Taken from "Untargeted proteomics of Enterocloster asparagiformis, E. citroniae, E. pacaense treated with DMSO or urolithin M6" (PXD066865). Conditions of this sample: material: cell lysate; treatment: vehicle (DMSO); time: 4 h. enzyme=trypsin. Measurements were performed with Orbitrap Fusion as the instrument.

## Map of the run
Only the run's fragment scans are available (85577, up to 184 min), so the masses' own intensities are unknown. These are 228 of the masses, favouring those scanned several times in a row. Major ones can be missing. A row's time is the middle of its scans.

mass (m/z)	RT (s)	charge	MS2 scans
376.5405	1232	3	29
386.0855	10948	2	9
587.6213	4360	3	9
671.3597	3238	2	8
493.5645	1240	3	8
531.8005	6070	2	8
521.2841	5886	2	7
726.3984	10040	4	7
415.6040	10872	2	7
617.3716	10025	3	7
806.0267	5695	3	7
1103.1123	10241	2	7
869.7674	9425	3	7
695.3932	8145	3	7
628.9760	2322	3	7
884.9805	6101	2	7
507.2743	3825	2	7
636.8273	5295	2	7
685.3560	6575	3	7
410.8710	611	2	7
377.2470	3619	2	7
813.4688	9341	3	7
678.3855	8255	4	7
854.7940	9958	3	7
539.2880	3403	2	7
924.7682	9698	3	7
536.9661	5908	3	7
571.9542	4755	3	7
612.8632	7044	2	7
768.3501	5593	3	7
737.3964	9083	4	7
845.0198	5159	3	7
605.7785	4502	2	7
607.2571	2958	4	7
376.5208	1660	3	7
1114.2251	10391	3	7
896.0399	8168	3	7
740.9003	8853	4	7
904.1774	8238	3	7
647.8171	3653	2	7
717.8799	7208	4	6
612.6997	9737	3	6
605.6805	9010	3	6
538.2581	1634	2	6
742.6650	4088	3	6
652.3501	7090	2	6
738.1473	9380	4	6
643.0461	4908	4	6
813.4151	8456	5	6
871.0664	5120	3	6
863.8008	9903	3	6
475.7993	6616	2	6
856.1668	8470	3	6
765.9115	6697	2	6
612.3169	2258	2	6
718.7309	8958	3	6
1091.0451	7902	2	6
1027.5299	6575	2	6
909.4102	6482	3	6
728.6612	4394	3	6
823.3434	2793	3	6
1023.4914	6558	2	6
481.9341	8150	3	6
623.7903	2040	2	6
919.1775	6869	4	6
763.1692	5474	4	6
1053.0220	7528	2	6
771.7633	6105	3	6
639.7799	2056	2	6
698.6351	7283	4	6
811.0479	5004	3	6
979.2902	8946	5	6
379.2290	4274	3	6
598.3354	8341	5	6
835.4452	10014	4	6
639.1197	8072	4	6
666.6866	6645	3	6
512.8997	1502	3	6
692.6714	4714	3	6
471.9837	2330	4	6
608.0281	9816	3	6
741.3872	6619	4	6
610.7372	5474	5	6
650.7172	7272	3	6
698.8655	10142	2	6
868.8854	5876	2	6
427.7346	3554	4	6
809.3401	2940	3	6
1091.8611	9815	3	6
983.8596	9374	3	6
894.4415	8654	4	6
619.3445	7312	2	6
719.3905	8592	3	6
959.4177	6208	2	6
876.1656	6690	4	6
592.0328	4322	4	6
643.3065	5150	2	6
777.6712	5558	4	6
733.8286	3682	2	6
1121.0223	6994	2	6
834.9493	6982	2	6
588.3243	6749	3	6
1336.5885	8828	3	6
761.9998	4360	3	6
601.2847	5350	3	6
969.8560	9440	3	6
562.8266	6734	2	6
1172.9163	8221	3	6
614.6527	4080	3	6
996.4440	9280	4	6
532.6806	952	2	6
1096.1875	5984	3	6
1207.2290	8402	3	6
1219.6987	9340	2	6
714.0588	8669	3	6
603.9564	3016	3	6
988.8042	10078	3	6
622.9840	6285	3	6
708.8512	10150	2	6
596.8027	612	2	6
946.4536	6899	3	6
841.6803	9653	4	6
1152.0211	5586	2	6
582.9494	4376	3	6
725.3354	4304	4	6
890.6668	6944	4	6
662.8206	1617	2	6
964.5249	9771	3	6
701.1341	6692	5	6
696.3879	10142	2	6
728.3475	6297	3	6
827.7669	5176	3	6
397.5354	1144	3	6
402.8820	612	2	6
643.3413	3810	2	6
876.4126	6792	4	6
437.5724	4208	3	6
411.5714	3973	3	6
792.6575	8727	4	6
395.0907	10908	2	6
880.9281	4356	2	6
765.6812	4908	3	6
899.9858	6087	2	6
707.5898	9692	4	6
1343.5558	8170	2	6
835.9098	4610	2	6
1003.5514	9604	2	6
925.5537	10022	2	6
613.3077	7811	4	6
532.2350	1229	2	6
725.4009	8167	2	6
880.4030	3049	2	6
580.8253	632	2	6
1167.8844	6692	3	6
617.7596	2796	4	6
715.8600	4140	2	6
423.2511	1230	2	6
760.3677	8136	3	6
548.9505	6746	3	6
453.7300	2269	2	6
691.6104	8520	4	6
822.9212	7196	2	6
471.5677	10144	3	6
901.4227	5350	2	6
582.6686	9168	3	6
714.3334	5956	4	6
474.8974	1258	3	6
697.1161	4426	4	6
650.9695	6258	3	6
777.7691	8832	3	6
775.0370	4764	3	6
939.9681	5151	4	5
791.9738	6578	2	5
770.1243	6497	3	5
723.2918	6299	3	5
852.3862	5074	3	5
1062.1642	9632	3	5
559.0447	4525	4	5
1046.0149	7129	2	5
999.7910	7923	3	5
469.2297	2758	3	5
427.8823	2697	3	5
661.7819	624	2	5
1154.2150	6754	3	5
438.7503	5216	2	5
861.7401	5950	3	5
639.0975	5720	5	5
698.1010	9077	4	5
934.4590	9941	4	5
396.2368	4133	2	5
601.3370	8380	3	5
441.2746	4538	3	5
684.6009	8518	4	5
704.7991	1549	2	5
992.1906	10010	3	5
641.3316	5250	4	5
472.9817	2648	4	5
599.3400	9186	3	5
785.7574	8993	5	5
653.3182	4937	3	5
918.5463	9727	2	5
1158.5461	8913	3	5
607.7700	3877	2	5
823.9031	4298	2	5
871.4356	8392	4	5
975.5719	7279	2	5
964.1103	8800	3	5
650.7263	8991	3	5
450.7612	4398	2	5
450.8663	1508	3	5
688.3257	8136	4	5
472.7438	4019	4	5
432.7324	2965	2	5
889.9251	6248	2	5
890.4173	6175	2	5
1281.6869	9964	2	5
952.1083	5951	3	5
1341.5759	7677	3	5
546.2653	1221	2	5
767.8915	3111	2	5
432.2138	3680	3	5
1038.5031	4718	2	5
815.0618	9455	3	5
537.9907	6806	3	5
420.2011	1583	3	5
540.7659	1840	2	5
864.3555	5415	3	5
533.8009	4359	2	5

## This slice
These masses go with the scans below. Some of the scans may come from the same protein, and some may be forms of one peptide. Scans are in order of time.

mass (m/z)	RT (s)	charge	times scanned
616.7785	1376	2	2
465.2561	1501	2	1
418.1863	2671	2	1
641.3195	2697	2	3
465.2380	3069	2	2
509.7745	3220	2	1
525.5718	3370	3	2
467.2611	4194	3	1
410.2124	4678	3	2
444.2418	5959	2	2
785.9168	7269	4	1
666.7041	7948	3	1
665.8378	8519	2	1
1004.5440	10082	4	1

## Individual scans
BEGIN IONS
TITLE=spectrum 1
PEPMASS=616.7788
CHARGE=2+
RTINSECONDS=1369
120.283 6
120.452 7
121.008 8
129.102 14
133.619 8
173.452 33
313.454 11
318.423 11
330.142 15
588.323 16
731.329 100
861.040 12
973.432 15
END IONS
Assignment: ATSGGQPGESADR
Reliability: 0.60
Protein: Hydroxylamine reductase (hcp, C0D661, [Clostridium] asparagiforme), if the peptide is right
Fragment ions: 731.329 y7, 973.432 y10, 330.142 int(SGGQ)

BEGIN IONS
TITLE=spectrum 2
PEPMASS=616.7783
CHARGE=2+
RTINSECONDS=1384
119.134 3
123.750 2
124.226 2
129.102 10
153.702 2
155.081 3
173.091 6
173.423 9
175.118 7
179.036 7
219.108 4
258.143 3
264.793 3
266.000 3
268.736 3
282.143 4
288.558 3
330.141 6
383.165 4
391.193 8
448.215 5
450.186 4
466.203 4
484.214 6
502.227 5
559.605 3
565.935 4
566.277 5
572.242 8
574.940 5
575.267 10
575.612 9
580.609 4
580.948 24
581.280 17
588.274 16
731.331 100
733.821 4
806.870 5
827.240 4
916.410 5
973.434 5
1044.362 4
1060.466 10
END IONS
Assignment: ATSGGQPGESADR
Reliability: 0.99
Protein: Hydroxylamine reductase (hcp, C0D661, [Clostridium] asparagiforme)
Fragment ions: 175.118 y1, 448.215 y4, 731.331 y7, 916.410 y9, 973.434 y10, 1060.466 y11, 173.091 b2, 502.227 b6, 155.081 b2-H2O, 484.214 b6-H2O, 330.141 int(SGGQ)

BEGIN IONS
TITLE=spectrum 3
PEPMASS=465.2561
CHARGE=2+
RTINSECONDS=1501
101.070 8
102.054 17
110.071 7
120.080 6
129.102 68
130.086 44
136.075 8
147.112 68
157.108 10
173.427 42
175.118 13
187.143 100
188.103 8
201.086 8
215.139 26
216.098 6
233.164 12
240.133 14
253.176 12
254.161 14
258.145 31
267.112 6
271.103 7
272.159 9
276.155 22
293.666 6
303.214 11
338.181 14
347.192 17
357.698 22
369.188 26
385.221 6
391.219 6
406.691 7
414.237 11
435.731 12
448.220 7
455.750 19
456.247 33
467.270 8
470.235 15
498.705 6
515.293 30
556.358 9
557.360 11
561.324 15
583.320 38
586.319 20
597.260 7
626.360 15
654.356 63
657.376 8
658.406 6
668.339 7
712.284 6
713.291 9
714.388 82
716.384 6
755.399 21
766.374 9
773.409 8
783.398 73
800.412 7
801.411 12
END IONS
Assignment: RPDTLAEK
Reliability: 0.99
Protein: Glutamate 5-kinase (proB, A0ABV1DFZ9, Enterocloster hominis)
Fragment ions: 147.112 y1, 276.155 y2, 347.192 y3, 561.324 y5, 773.409 y7, 254.161 b2, 369.188 b3, 470.235 b4, 583.320 b5, 654.356 b6, 783.398 b7, 129.102 y1-H2O, 130.086 y1-NH3, 258.145 y2-H2O, 272.159 y5-H2O²⁺, 755.399 y7-H2O, 766.374 b7-NH3, 626.360 a6, 456.247 precursor-H2O²⁺, 187.143 int(TL-CO), 201.086 int(AE), 215.139 int(TL), 102.054 imm(E)

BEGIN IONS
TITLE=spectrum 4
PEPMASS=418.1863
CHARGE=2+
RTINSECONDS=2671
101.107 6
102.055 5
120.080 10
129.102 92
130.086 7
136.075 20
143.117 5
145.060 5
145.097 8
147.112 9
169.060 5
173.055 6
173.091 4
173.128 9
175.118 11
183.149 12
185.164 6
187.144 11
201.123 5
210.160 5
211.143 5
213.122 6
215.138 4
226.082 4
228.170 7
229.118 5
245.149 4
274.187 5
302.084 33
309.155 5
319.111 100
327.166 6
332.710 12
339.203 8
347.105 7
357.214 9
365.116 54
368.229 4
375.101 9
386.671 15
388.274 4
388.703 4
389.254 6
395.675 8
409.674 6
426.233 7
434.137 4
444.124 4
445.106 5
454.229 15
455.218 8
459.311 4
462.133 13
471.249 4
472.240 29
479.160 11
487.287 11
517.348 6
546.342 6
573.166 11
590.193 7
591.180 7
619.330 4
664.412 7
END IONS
Assignment: not identified

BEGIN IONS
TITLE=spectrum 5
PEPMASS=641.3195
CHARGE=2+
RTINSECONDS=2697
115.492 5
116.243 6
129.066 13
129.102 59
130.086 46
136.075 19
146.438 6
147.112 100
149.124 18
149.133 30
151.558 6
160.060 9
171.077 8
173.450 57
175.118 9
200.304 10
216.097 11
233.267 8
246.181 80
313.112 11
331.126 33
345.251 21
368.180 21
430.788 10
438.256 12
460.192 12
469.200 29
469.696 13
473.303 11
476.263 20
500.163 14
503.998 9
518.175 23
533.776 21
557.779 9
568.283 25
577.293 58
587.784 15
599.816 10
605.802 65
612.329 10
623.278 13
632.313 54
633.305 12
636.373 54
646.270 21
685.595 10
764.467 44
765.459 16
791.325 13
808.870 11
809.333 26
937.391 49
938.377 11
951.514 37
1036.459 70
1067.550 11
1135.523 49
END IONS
Assignment: no reliable match

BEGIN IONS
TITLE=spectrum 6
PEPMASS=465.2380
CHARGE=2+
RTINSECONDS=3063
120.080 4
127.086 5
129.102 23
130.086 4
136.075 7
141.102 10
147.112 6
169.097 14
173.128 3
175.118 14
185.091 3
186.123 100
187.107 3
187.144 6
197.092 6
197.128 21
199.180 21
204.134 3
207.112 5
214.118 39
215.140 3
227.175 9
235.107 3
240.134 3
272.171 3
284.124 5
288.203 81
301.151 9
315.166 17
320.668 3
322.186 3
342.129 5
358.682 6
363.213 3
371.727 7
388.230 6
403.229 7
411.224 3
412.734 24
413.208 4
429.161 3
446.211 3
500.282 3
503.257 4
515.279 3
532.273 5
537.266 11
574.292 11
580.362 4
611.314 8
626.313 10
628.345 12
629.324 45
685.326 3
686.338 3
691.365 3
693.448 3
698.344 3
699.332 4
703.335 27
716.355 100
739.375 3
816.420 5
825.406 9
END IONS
Assignment: NVSPEDIR
Reliability: 0.99
Protein: Phosphoribosylformylglycinamidine synthase (ABID13_000083, A0AA41K4U2, Enterocloster citroniae)
Fragment ions: 175.118 y1, 288.203 y2, 403.229 y3, 532.273 y4, 629.324 y5, 315.166 y5²⁺, 716.355 y6, 358.682 y6²⁺, 214.118 b2, 301.151 b3, 611.314 y5-H2O, 698.344 y6-H2O, 699.332 y6-NH3, 197.092 b2-NH3, 284.124 b3-NH3, 186.123 a2, 169.097 int(VS-H2O), 185.091 int(SP), 187.107 int(VS), 342.129 int(PED), 429.161 int(SPED)

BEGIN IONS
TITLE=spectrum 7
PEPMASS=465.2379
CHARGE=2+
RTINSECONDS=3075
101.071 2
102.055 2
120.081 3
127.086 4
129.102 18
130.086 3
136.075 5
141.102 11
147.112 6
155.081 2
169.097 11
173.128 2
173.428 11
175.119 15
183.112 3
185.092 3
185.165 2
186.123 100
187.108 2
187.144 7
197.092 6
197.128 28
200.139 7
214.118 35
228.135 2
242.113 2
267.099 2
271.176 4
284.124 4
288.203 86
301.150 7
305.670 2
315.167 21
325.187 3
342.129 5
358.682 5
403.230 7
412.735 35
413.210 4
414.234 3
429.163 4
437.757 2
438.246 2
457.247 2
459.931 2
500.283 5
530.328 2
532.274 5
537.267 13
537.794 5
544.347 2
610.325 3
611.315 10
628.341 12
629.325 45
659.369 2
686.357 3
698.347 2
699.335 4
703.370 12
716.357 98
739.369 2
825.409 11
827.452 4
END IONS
The same precursor as scan 6 and at about the same time. The peaks in common include scan 6's y1, y2, y3, y4, y5, y5²⁺, y6 and y6²⁺.
Assignment: NVSPEDIR
Reliability: 0.99
Protein: Phosphoribosylformylglycinamidine synthase (ABID13_000083, A0AA41K4U2, Enterocloster citroniae)
Fragment ions: 175.119 y1, 288.203 y2, 403.230 y3, 532.274 y4, 629.325 y5, 315.167 y5²⁺, 716.357 y6, 358.682 y6²⁺, 214.118 b2, 301.150 b3, 271.176 y2-NH3, 611.315 y5-H2O, 698.347 y6-H2O, 699.335 y6-NH3, 197.092 b2-NH3, 284.124 b3-NH3, 186.123 a2, 169.097 int(VS-H2O), 185.092 int(SP), 187.108 int(VS), 342.129 int(PED), 429.163 int(SPED), 102.055 imm(E)

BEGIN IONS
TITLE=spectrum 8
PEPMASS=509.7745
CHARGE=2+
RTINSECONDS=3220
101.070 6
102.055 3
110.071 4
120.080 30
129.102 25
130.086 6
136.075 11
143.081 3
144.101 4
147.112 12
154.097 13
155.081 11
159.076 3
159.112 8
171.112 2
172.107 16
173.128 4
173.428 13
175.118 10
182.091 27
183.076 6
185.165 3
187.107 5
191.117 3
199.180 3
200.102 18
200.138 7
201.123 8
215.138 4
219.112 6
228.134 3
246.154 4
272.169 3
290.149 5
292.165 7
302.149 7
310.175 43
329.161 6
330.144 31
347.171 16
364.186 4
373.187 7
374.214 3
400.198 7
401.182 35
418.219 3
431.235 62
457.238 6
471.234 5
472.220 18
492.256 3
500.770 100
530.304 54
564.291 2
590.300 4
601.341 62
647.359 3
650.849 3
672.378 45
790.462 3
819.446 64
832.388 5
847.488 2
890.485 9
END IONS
Assignment: QAFAAVGQAR
Reliability: 0.99
Protein: Glutamate 5-kinase (proB, A0ABV1DFZ9, Enterocloster hominis)
Fragment ions: 175.118 y1, 246.154 y2, 374.214 y3, 431.235 y4, 530.304 y5, 601.341 y6, 672.378 y7, 819.446 y8, 890.485 y9, 200.102 b2, 347.171 b3, 182.091 b2-H2O, 183.076 b2-NH3, 329.161 b3-H2O, 330.144 b3-NH3, 400.198 b4-H2O, 401.182 b4-NH3, 471.234 b5-H2O, 472.220 b5-NH3, 101.070 a1, 172.107 a2, 500.770 precursor-H2O²⁺, 143.081 int(AA), 171.112 int(AV), 191.117 int(AF-CO), 219.112 int(AF), 228.134 int(AVG), 290.149 int(AFA), 120.080 imm(F)

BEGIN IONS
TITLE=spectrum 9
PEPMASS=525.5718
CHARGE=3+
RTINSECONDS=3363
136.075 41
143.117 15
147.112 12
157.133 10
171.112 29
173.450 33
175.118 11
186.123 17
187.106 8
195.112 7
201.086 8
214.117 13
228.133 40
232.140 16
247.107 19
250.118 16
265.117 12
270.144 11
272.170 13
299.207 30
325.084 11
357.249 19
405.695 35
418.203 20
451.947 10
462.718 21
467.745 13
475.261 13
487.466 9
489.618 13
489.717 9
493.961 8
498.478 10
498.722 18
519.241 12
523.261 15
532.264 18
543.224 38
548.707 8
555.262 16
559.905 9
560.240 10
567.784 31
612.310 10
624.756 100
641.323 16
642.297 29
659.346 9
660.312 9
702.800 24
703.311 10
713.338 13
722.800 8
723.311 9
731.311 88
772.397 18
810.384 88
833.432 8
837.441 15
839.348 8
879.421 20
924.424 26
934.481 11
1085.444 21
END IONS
Assignment: LGGVYC[+58.0055]NPASHGEGR
Reliability: 0.90
Protein: Phosphoribosylformylglycinamidine synthase (ABID13_000083, A0AA41K4U2, Enterocloster citroniae)
Fragment ions: 175.118 y1, 232.140 y2, 418.203 y4, 555.262 y5, 642.297 y6, 713.338 y7, 810.384 y8, 405.695 y8²⁺, 924.424 y9, 462.718 y9²⁺, 1085.444 y10, 543.224 y10²⁺, 624.756 y11²⁺, 702.800 y13²⁺, 731.311 y14²⁺, 171.112 b2, 228.133 b3, 722.800 y14-NH3²⁺, 143.117 a2, 214.117 int(GGV), 325.084 int(YC[+58.0055]), 136.075 imm(Y)

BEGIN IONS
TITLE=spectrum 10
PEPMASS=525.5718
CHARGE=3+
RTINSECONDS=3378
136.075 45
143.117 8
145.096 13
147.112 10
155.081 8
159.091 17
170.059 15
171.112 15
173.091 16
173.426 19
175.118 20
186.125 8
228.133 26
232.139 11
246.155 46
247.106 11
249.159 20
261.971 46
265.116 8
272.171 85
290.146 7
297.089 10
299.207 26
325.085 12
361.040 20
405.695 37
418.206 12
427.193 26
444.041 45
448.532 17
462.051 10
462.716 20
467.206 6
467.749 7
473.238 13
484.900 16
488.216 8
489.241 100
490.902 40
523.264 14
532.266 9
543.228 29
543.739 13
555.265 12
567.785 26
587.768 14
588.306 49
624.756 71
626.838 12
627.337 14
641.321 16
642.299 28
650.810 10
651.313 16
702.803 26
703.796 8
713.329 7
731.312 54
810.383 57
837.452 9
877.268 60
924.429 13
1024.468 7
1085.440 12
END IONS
The same precursor as scan 9 and at about the same time. Recurring here: scan 9's y8²⁺, y9, y9²⁺, y10, y10²⁺, y11²⁺, y13²⁺ and y14²⁺.
Assignment: LGGVYC[+58.0055]NPASHGEGR
Reliability: 0.90
Protein: Phosphoribosylformylglycinamidine synthase (ABID13_000083, A0AA41K4U2, Enterocloster citroniae)
Fragment ions: 175.118 y1, 232.139 y2, 418.206 y4, 555.265 y5, 642.299 y6, 713.329 y7, 810.383 y8, 405.695 y8²⁺, 924.429 y9, 462.716 y9²⁺, 1085.440 y10, 543.228 y10²⁺, 624.756 y11²⁺, 702.803 y13²⁺, 731.312 y14²⁺, 171.112 b2, 228.133 b3, 143.117 a2, 136.075 imm(Y)

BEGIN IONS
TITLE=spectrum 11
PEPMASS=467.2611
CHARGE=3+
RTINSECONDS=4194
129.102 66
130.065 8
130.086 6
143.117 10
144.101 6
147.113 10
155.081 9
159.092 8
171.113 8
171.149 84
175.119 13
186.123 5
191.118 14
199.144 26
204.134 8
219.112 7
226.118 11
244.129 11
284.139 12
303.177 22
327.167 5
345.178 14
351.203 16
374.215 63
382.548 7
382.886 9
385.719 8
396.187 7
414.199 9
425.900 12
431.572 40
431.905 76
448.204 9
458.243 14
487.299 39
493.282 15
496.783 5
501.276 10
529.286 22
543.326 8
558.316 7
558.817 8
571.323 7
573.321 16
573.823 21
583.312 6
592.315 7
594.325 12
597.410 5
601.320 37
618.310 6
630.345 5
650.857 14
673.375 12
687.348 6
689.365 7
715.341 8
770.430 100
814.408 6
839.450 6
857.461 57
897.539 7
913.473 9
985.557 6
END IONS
Assignment: VVTDKSPWLAGAR
Reliability: 0.99
Protein: Phosphoribosylformylglycinamidine synthase (ABID13_000083, A0AA41K4U2, Enterocloster citroniae)
Fragment ions: 175.119 y1, 303.177 y3, 374.215 y4, 487.299 y5, 673.375 y6, 770.430 y7, 385.719 y7²⁺, 857.461 y8, 985.557 y9, 493.282 y9²⁺, 601.320 y11²⁺, 650.857 y12²⁺, 199.144 b2, 630.345 b6, 913.473 b8, 839.450 y8-H2O, 592.315 y11-H2O²⁺, 171.149 a2, 244.129 int(DK), 284.139 int(PW), 327.167 int(TDK-H2O), 345.178 int(TDK), 159.092 imm(W)

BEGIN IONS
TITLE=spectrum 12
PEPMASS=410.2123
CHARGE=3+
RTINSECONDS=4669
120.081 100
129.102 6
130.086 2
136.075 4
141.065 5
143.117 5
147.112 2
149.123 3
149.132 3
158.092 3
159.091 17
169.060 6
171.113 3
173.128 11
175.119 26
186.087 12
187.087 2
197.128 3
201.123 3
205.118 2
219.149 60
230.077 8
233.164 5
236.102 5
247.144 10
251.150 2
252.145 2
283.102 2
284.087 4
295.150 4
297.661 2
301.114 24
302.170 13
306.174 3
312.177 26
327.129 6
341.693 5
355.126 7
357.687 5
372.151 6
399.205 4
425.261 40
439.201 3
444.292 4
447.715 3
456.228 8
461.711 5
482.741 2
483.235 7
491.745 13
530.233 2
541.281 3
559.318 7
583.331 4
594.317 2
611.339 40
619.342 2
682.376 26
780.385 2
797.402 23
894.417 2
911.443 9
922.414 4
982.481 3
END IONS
Assignment: FVANDAWLHR
Reliability: 0.99
Protein: Phosphoribosylformylglycinamidine synthase (ABID13_000083, A0AA41K4U2, Enterocloster citroniae)
Fragment ions: 175.119 y1, 312.177 y2, 425.261 y3, 611.339 y4, 306.174 y4²⁺, 682.376 y5, 341.693 y5²⁺, 797.402 y6, 399.205 y6²⁺, 911.443 y7, 456.228 y7²⁺, 982.481 y8, 491.745 y8²⁺, 541.281 y9²⁺, 247.144 b2, 158.092 y1-NH3, 295.150 y2-NH3, 594.317 y4-NH3, 297.661 y4-NH3²⁺, 780.385 y6-NH3, 894.417 y7-NH3, 447.715 y7-NH3²⁺, 482.741 y8-H2O²⁺, 483.235 y8-NH3²⁺, 219.149 a2, 143.117 int(VA-CO), 171.113 int(VA), 186.087 int(AN), 230.077 int(ND), 251.150 int(LH), 301.114 int(AND), 372.151 int(ANDA), 120.081 imm(F), 159.091 imm(W)

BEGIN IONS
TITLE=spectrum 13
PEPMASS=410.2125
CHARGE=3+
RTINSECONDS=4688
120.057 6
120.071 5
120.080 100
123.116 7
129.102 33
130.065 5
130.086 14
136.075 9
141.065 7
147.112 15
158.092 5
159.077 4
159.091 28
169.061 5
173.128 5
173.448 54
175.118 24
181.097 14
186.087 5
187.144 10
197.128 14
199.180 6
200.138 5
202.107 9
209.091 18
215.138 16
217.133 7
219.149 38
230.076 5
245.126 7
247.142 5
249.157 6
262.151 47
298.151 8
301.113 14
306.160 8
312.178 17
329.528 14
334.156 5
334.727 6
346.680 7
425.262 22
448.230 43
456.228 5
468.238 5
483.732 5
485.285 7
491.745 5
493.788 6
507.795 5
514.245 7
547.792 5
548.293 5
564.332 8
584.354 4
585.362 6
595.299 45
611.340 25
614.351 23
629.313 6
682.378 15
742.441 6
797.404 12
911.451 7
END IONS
Same precursor as scan 12 and at about the same time. Shared peaks include scan 12's y2, y3, y4, y5, y6, y7, y7²⁺ and y8²⁺.
Assignment: FVANDAWLHR
Reliability: 0.99
Protein: Phosphoribosylformylglycinamidine synthase (ABID13_000083, A0AA41K4U2, Enterocloster citroniae)
Fragment ions: 175.118 y1, 312.178 y2, 425.262 y3, 611.340 y4, 682.378 y5, 797.404 y6, 911.451 y7, 456.228 y7²⁺, 491.745 y8²⁺, 247.142 b2, 158.092 y1-NH3, 219.149 a2, 301.113 int(AND), 120.080 imm(F), 159.091 imm(W)

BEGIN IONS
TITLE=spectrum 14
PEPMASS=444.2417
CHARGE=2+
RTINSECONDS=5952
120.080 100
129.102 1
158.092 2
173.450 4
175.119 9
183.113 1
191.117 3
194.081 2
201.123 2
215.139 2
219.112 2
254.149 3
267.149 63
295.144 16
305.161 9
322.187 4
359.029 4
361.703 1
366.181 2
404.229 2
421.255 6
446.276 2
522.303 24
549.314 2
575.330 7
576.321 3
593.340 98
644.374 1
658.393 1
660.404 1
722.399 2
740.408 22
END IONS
Assignment: FFATVFR
Reliability: 0.99
Protein: Phosphoribosylformylglycinamidine synthase (ABID13_000083, A0AA41K4U2, Enterocloster citroniae)
Fragment ions: 175.119 y1, 322.187 y2, 421.255 y3, 522.303 y4, 593.340 y5, 740.408 y6, 295.144 b2, 366.181 b3, 158.092 y1-NH3, 305.161 y2-NH3, 404.229 y3-NH3, 575.330 y5-H2O, 722.399 y6-H2O, 361.703 y6-H2O²⁺, 267.149 a2, 183.113 int(TV-H2O), 191.117 int(FA-CO), 201.123 int(TV), 219.112 int(FA), 120.080 imm(F)

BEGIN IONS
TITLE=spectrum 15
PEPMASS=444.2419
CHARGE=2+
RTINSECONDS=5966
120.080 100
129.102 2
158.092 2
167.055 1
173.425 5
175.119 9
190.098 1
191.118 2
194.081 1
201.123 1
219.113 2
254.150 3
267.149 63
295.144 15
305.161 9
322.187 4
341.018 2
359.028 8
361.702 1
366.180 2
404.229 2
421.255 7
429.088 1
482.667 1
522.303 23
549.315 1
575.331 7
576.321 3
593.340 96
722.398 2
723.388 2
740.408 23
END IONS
Same precursor as scan 14 and at about the same time. Shared peaks include that scan's b2, b3, y1, y2, y3, y4, y5 and y6.
Assignment: FFATVFR
Reliability: 0.99
Protein: Phosphoribosylformylglycinamidine synthase (ABID13_000083, A0AA41K4U2, Enterocloster citroniae)
Fragment ions: 175.119 y1, 322.187 y2, 421.255 y3, 522.303 y4, 593.340 y5, 740.408 y6, 295.144 b2, 366.180 b3, 158.092 y1-NH3, 305.161 y2-NH3, 404.229 y3-NH3, 575.331 y5-H2O, 722.398 y6-H2O, 723.388 y6-NH3, 361.702 y6-H2O²⁺, 267.149 a2, 191.118 int(FA-CO), 201.123 int(TV), 219.113 int(FA), 120.080 imm(F)

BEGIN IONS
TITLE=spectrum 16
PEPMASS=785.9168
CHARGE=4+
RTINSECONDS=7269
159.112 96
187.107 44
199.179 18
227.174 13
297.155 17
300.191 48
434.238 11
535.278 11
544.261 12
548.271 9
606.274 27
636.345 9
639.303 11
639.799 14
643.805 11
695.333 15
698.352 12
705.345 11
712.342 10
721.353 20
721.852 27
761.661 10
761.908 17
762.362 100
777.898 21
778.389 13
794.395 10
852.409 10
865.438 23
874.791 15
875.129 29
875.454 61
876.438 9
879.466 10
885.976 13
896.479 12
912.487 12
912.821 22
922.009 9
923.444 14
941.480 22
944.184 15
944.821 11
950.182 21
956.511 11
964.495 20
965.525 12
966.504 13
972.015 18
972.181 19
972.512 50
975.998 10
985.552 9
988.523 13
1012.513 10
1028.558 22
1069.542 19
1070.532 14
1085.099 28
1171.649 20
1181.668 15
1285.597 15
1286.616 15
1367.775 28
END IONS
Assignment: unassigned

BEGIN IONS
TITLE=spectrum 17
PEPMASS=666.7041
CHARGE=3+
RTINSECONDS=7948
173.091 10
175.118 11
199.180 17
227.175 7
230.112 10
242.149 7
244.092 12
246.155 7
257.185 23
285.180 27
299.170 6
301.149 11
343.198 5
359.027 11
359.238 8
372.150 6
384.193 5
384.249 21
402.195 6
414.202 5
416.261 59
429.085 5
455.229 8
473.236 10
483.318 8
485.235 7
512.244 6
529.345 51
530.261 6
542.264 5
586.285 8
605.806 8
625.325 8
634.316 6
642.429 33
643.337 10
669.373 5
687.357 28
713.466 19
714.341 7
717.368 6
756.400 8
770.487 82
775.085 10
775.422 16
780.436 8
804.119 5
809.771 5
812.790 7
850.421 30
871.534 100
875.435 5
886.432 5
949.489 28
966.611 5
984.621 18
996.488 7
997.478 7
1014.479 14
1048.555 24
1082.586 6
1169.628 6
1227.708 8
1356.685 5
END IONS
Assignment: TAQTAGLQDQLTGALIGLAR
Reliability: 0.99
Protein: Hydroxylamine reductase (hcp, C0D661, [Clostridium] asparagiforme)
Fragment ions: 175.118 y1, 246.155 y2, 359.238 y3, 416.261 y4, 529.345 y5, 642.429 y6, 713.466 y7, 770.487 y8, 871.534 y9, 984.621 y10, 1227.708 y12, 173.091 b2, 301.149 b3, 402.195 b4, 473.236 b5, 530.261 b6, 643.337 b7, 886.432 b9, 1014.479 b10, 1356.685 b14, 966.611 y10-H2O, 669.373 y13-H2O²⁺, 384.193 b4-H2O, 455.229 b5-H2O, 512.244 b6-H2O, 625.325 b7-H2O, 996.488 b10-H2O, 199.180 int(LI-CO), 227.175 int(LI), 230.112 int(QT), 242.149 int(LQ), 244.092 int(QD), 299.170 int(GLQ), 343.198 int(QLT), 372.150 int(QDQ), 485.235 int(LQDQ)

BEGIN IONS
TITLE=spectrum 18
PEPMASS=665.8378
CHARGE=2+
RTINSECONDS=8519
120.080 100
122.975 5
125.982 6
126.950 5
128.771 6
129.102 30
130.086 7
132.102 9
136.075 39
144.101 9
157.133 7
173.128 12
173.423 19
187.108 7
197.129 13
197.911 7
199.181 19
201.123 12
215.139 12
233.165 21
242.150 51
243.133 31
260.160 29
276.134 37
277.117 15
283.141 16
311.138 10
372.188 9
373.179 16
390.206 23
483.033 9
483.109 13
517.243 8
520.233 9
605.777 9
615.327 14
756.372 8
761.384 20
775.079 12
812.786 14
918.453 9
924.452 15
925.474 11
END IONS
Assignment: IFESGVQYFQL
Reliability: 0.85
Protein: Phosphoribosylformylglycinamidine synthase (ABID13_000083, A0AA41K4U2, Enterocloster citroniae)
Fragment ions: 132.102 y1, 260.160 y2, 390.206 b3, 761.384 b7, 924.452 b8, 242.150 y2-H2O, 243.133 y2-NH3, 372.188 b3-H2O, 233.165 a2, 276.134 int(FQ), 277.117 int(FE), 311.138 int(YF), 120.080 imm(F), 136.075 imm(Y)

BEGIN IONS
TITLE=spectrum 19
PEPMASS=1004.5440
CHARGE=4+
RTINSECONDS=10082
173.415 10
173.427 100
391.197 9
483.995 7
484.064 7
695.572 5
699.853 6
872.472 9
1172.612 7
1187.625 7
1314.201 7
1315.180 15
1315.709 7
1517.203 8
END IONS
Assignment: NIYIGPTLPAFLSPGVLNQLVEGYALTPTSTPGEDLKK at M+1
Reliability: 0.60
Protein: Hydroxylamine reductase (hcp, C0D661, [Clostridium] asparagiforme), if the peptide is right
Fragment ions: 1172.612 y11, 1314.201 y25²⁺, 391.197 b3, 872.472 b8, 1187.625 b11

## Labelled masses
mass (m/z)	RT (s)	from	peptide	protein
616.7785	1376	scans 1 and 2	ATSGGQPGESADR	hcp
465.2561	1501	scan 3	RPDTLAEK	proB
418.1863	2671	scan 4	unknown	-
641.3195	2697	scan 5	unknown	-
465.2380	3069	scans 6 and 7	NVSPEDIR	Phosphoribosylformylglycinamidine synthase (A0AA41K4U2)
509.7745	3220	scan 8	QAFAAVGQAR	proB
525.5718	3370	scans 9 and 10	LGGVYC[+58.0055]NPASHGEGR	Phosphoribosylformylglycinamidine synthase (A0AA41K4U2)
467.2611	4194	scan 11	VVTDKSPWLAGAR	Phosphoribosylformylglycinamidine synthase (A0AA41K4U2)
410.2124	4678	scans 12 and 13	FVANDAWLHR	Phosphoribosylformylglycinamidine synthase (A0AA41K4U2)
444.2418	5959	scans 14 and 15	FFATVFR	Phosphoribosylformylglycinamidine synthase (A0AA41K4U2)
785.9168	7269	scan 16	unknown	-
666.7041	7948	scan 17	TAQTAGLQDQLTGALIGLAR	hcp
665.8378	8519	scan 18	IFESGVQYFQL	Phosphoribosylformylglycinamidine synthase (A0AA41K4U2)
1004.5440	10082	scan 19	NIYIGPTLPAFLSPGVLNQLVEGYALTPTSTPGEDLKK at M+1 (uncertain)	hcp, if the peptide is right

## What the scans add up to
- Scans 2 and 17: 2 peptides of Hydroxylamine reductase (hcp, C0D661, [Clostridium] asparagiforme). These scans cover residues 7-39 of its 509 residues. Scans 1 and 19 may belong here too.
- Scans 3 and 8: 2 peptides of Glutamate 5-kinase (proB, A0ABV1DFZ9, Enterocloster hominis). These scans cover residues 74-91 of its 287 residues.
- Scans 6, 7, 9, 10, 11, 12, 13, 14, 15 and 18: 6 peptides of Phosphoribosylformylglycinamidine synthase (ABID13_000083, A0AA41K4U2, Enterocloster citroniae). These scans cover residues 1028-1035, 1069-1075, 1142-1179 and 1248-1258 of its 1258 residues.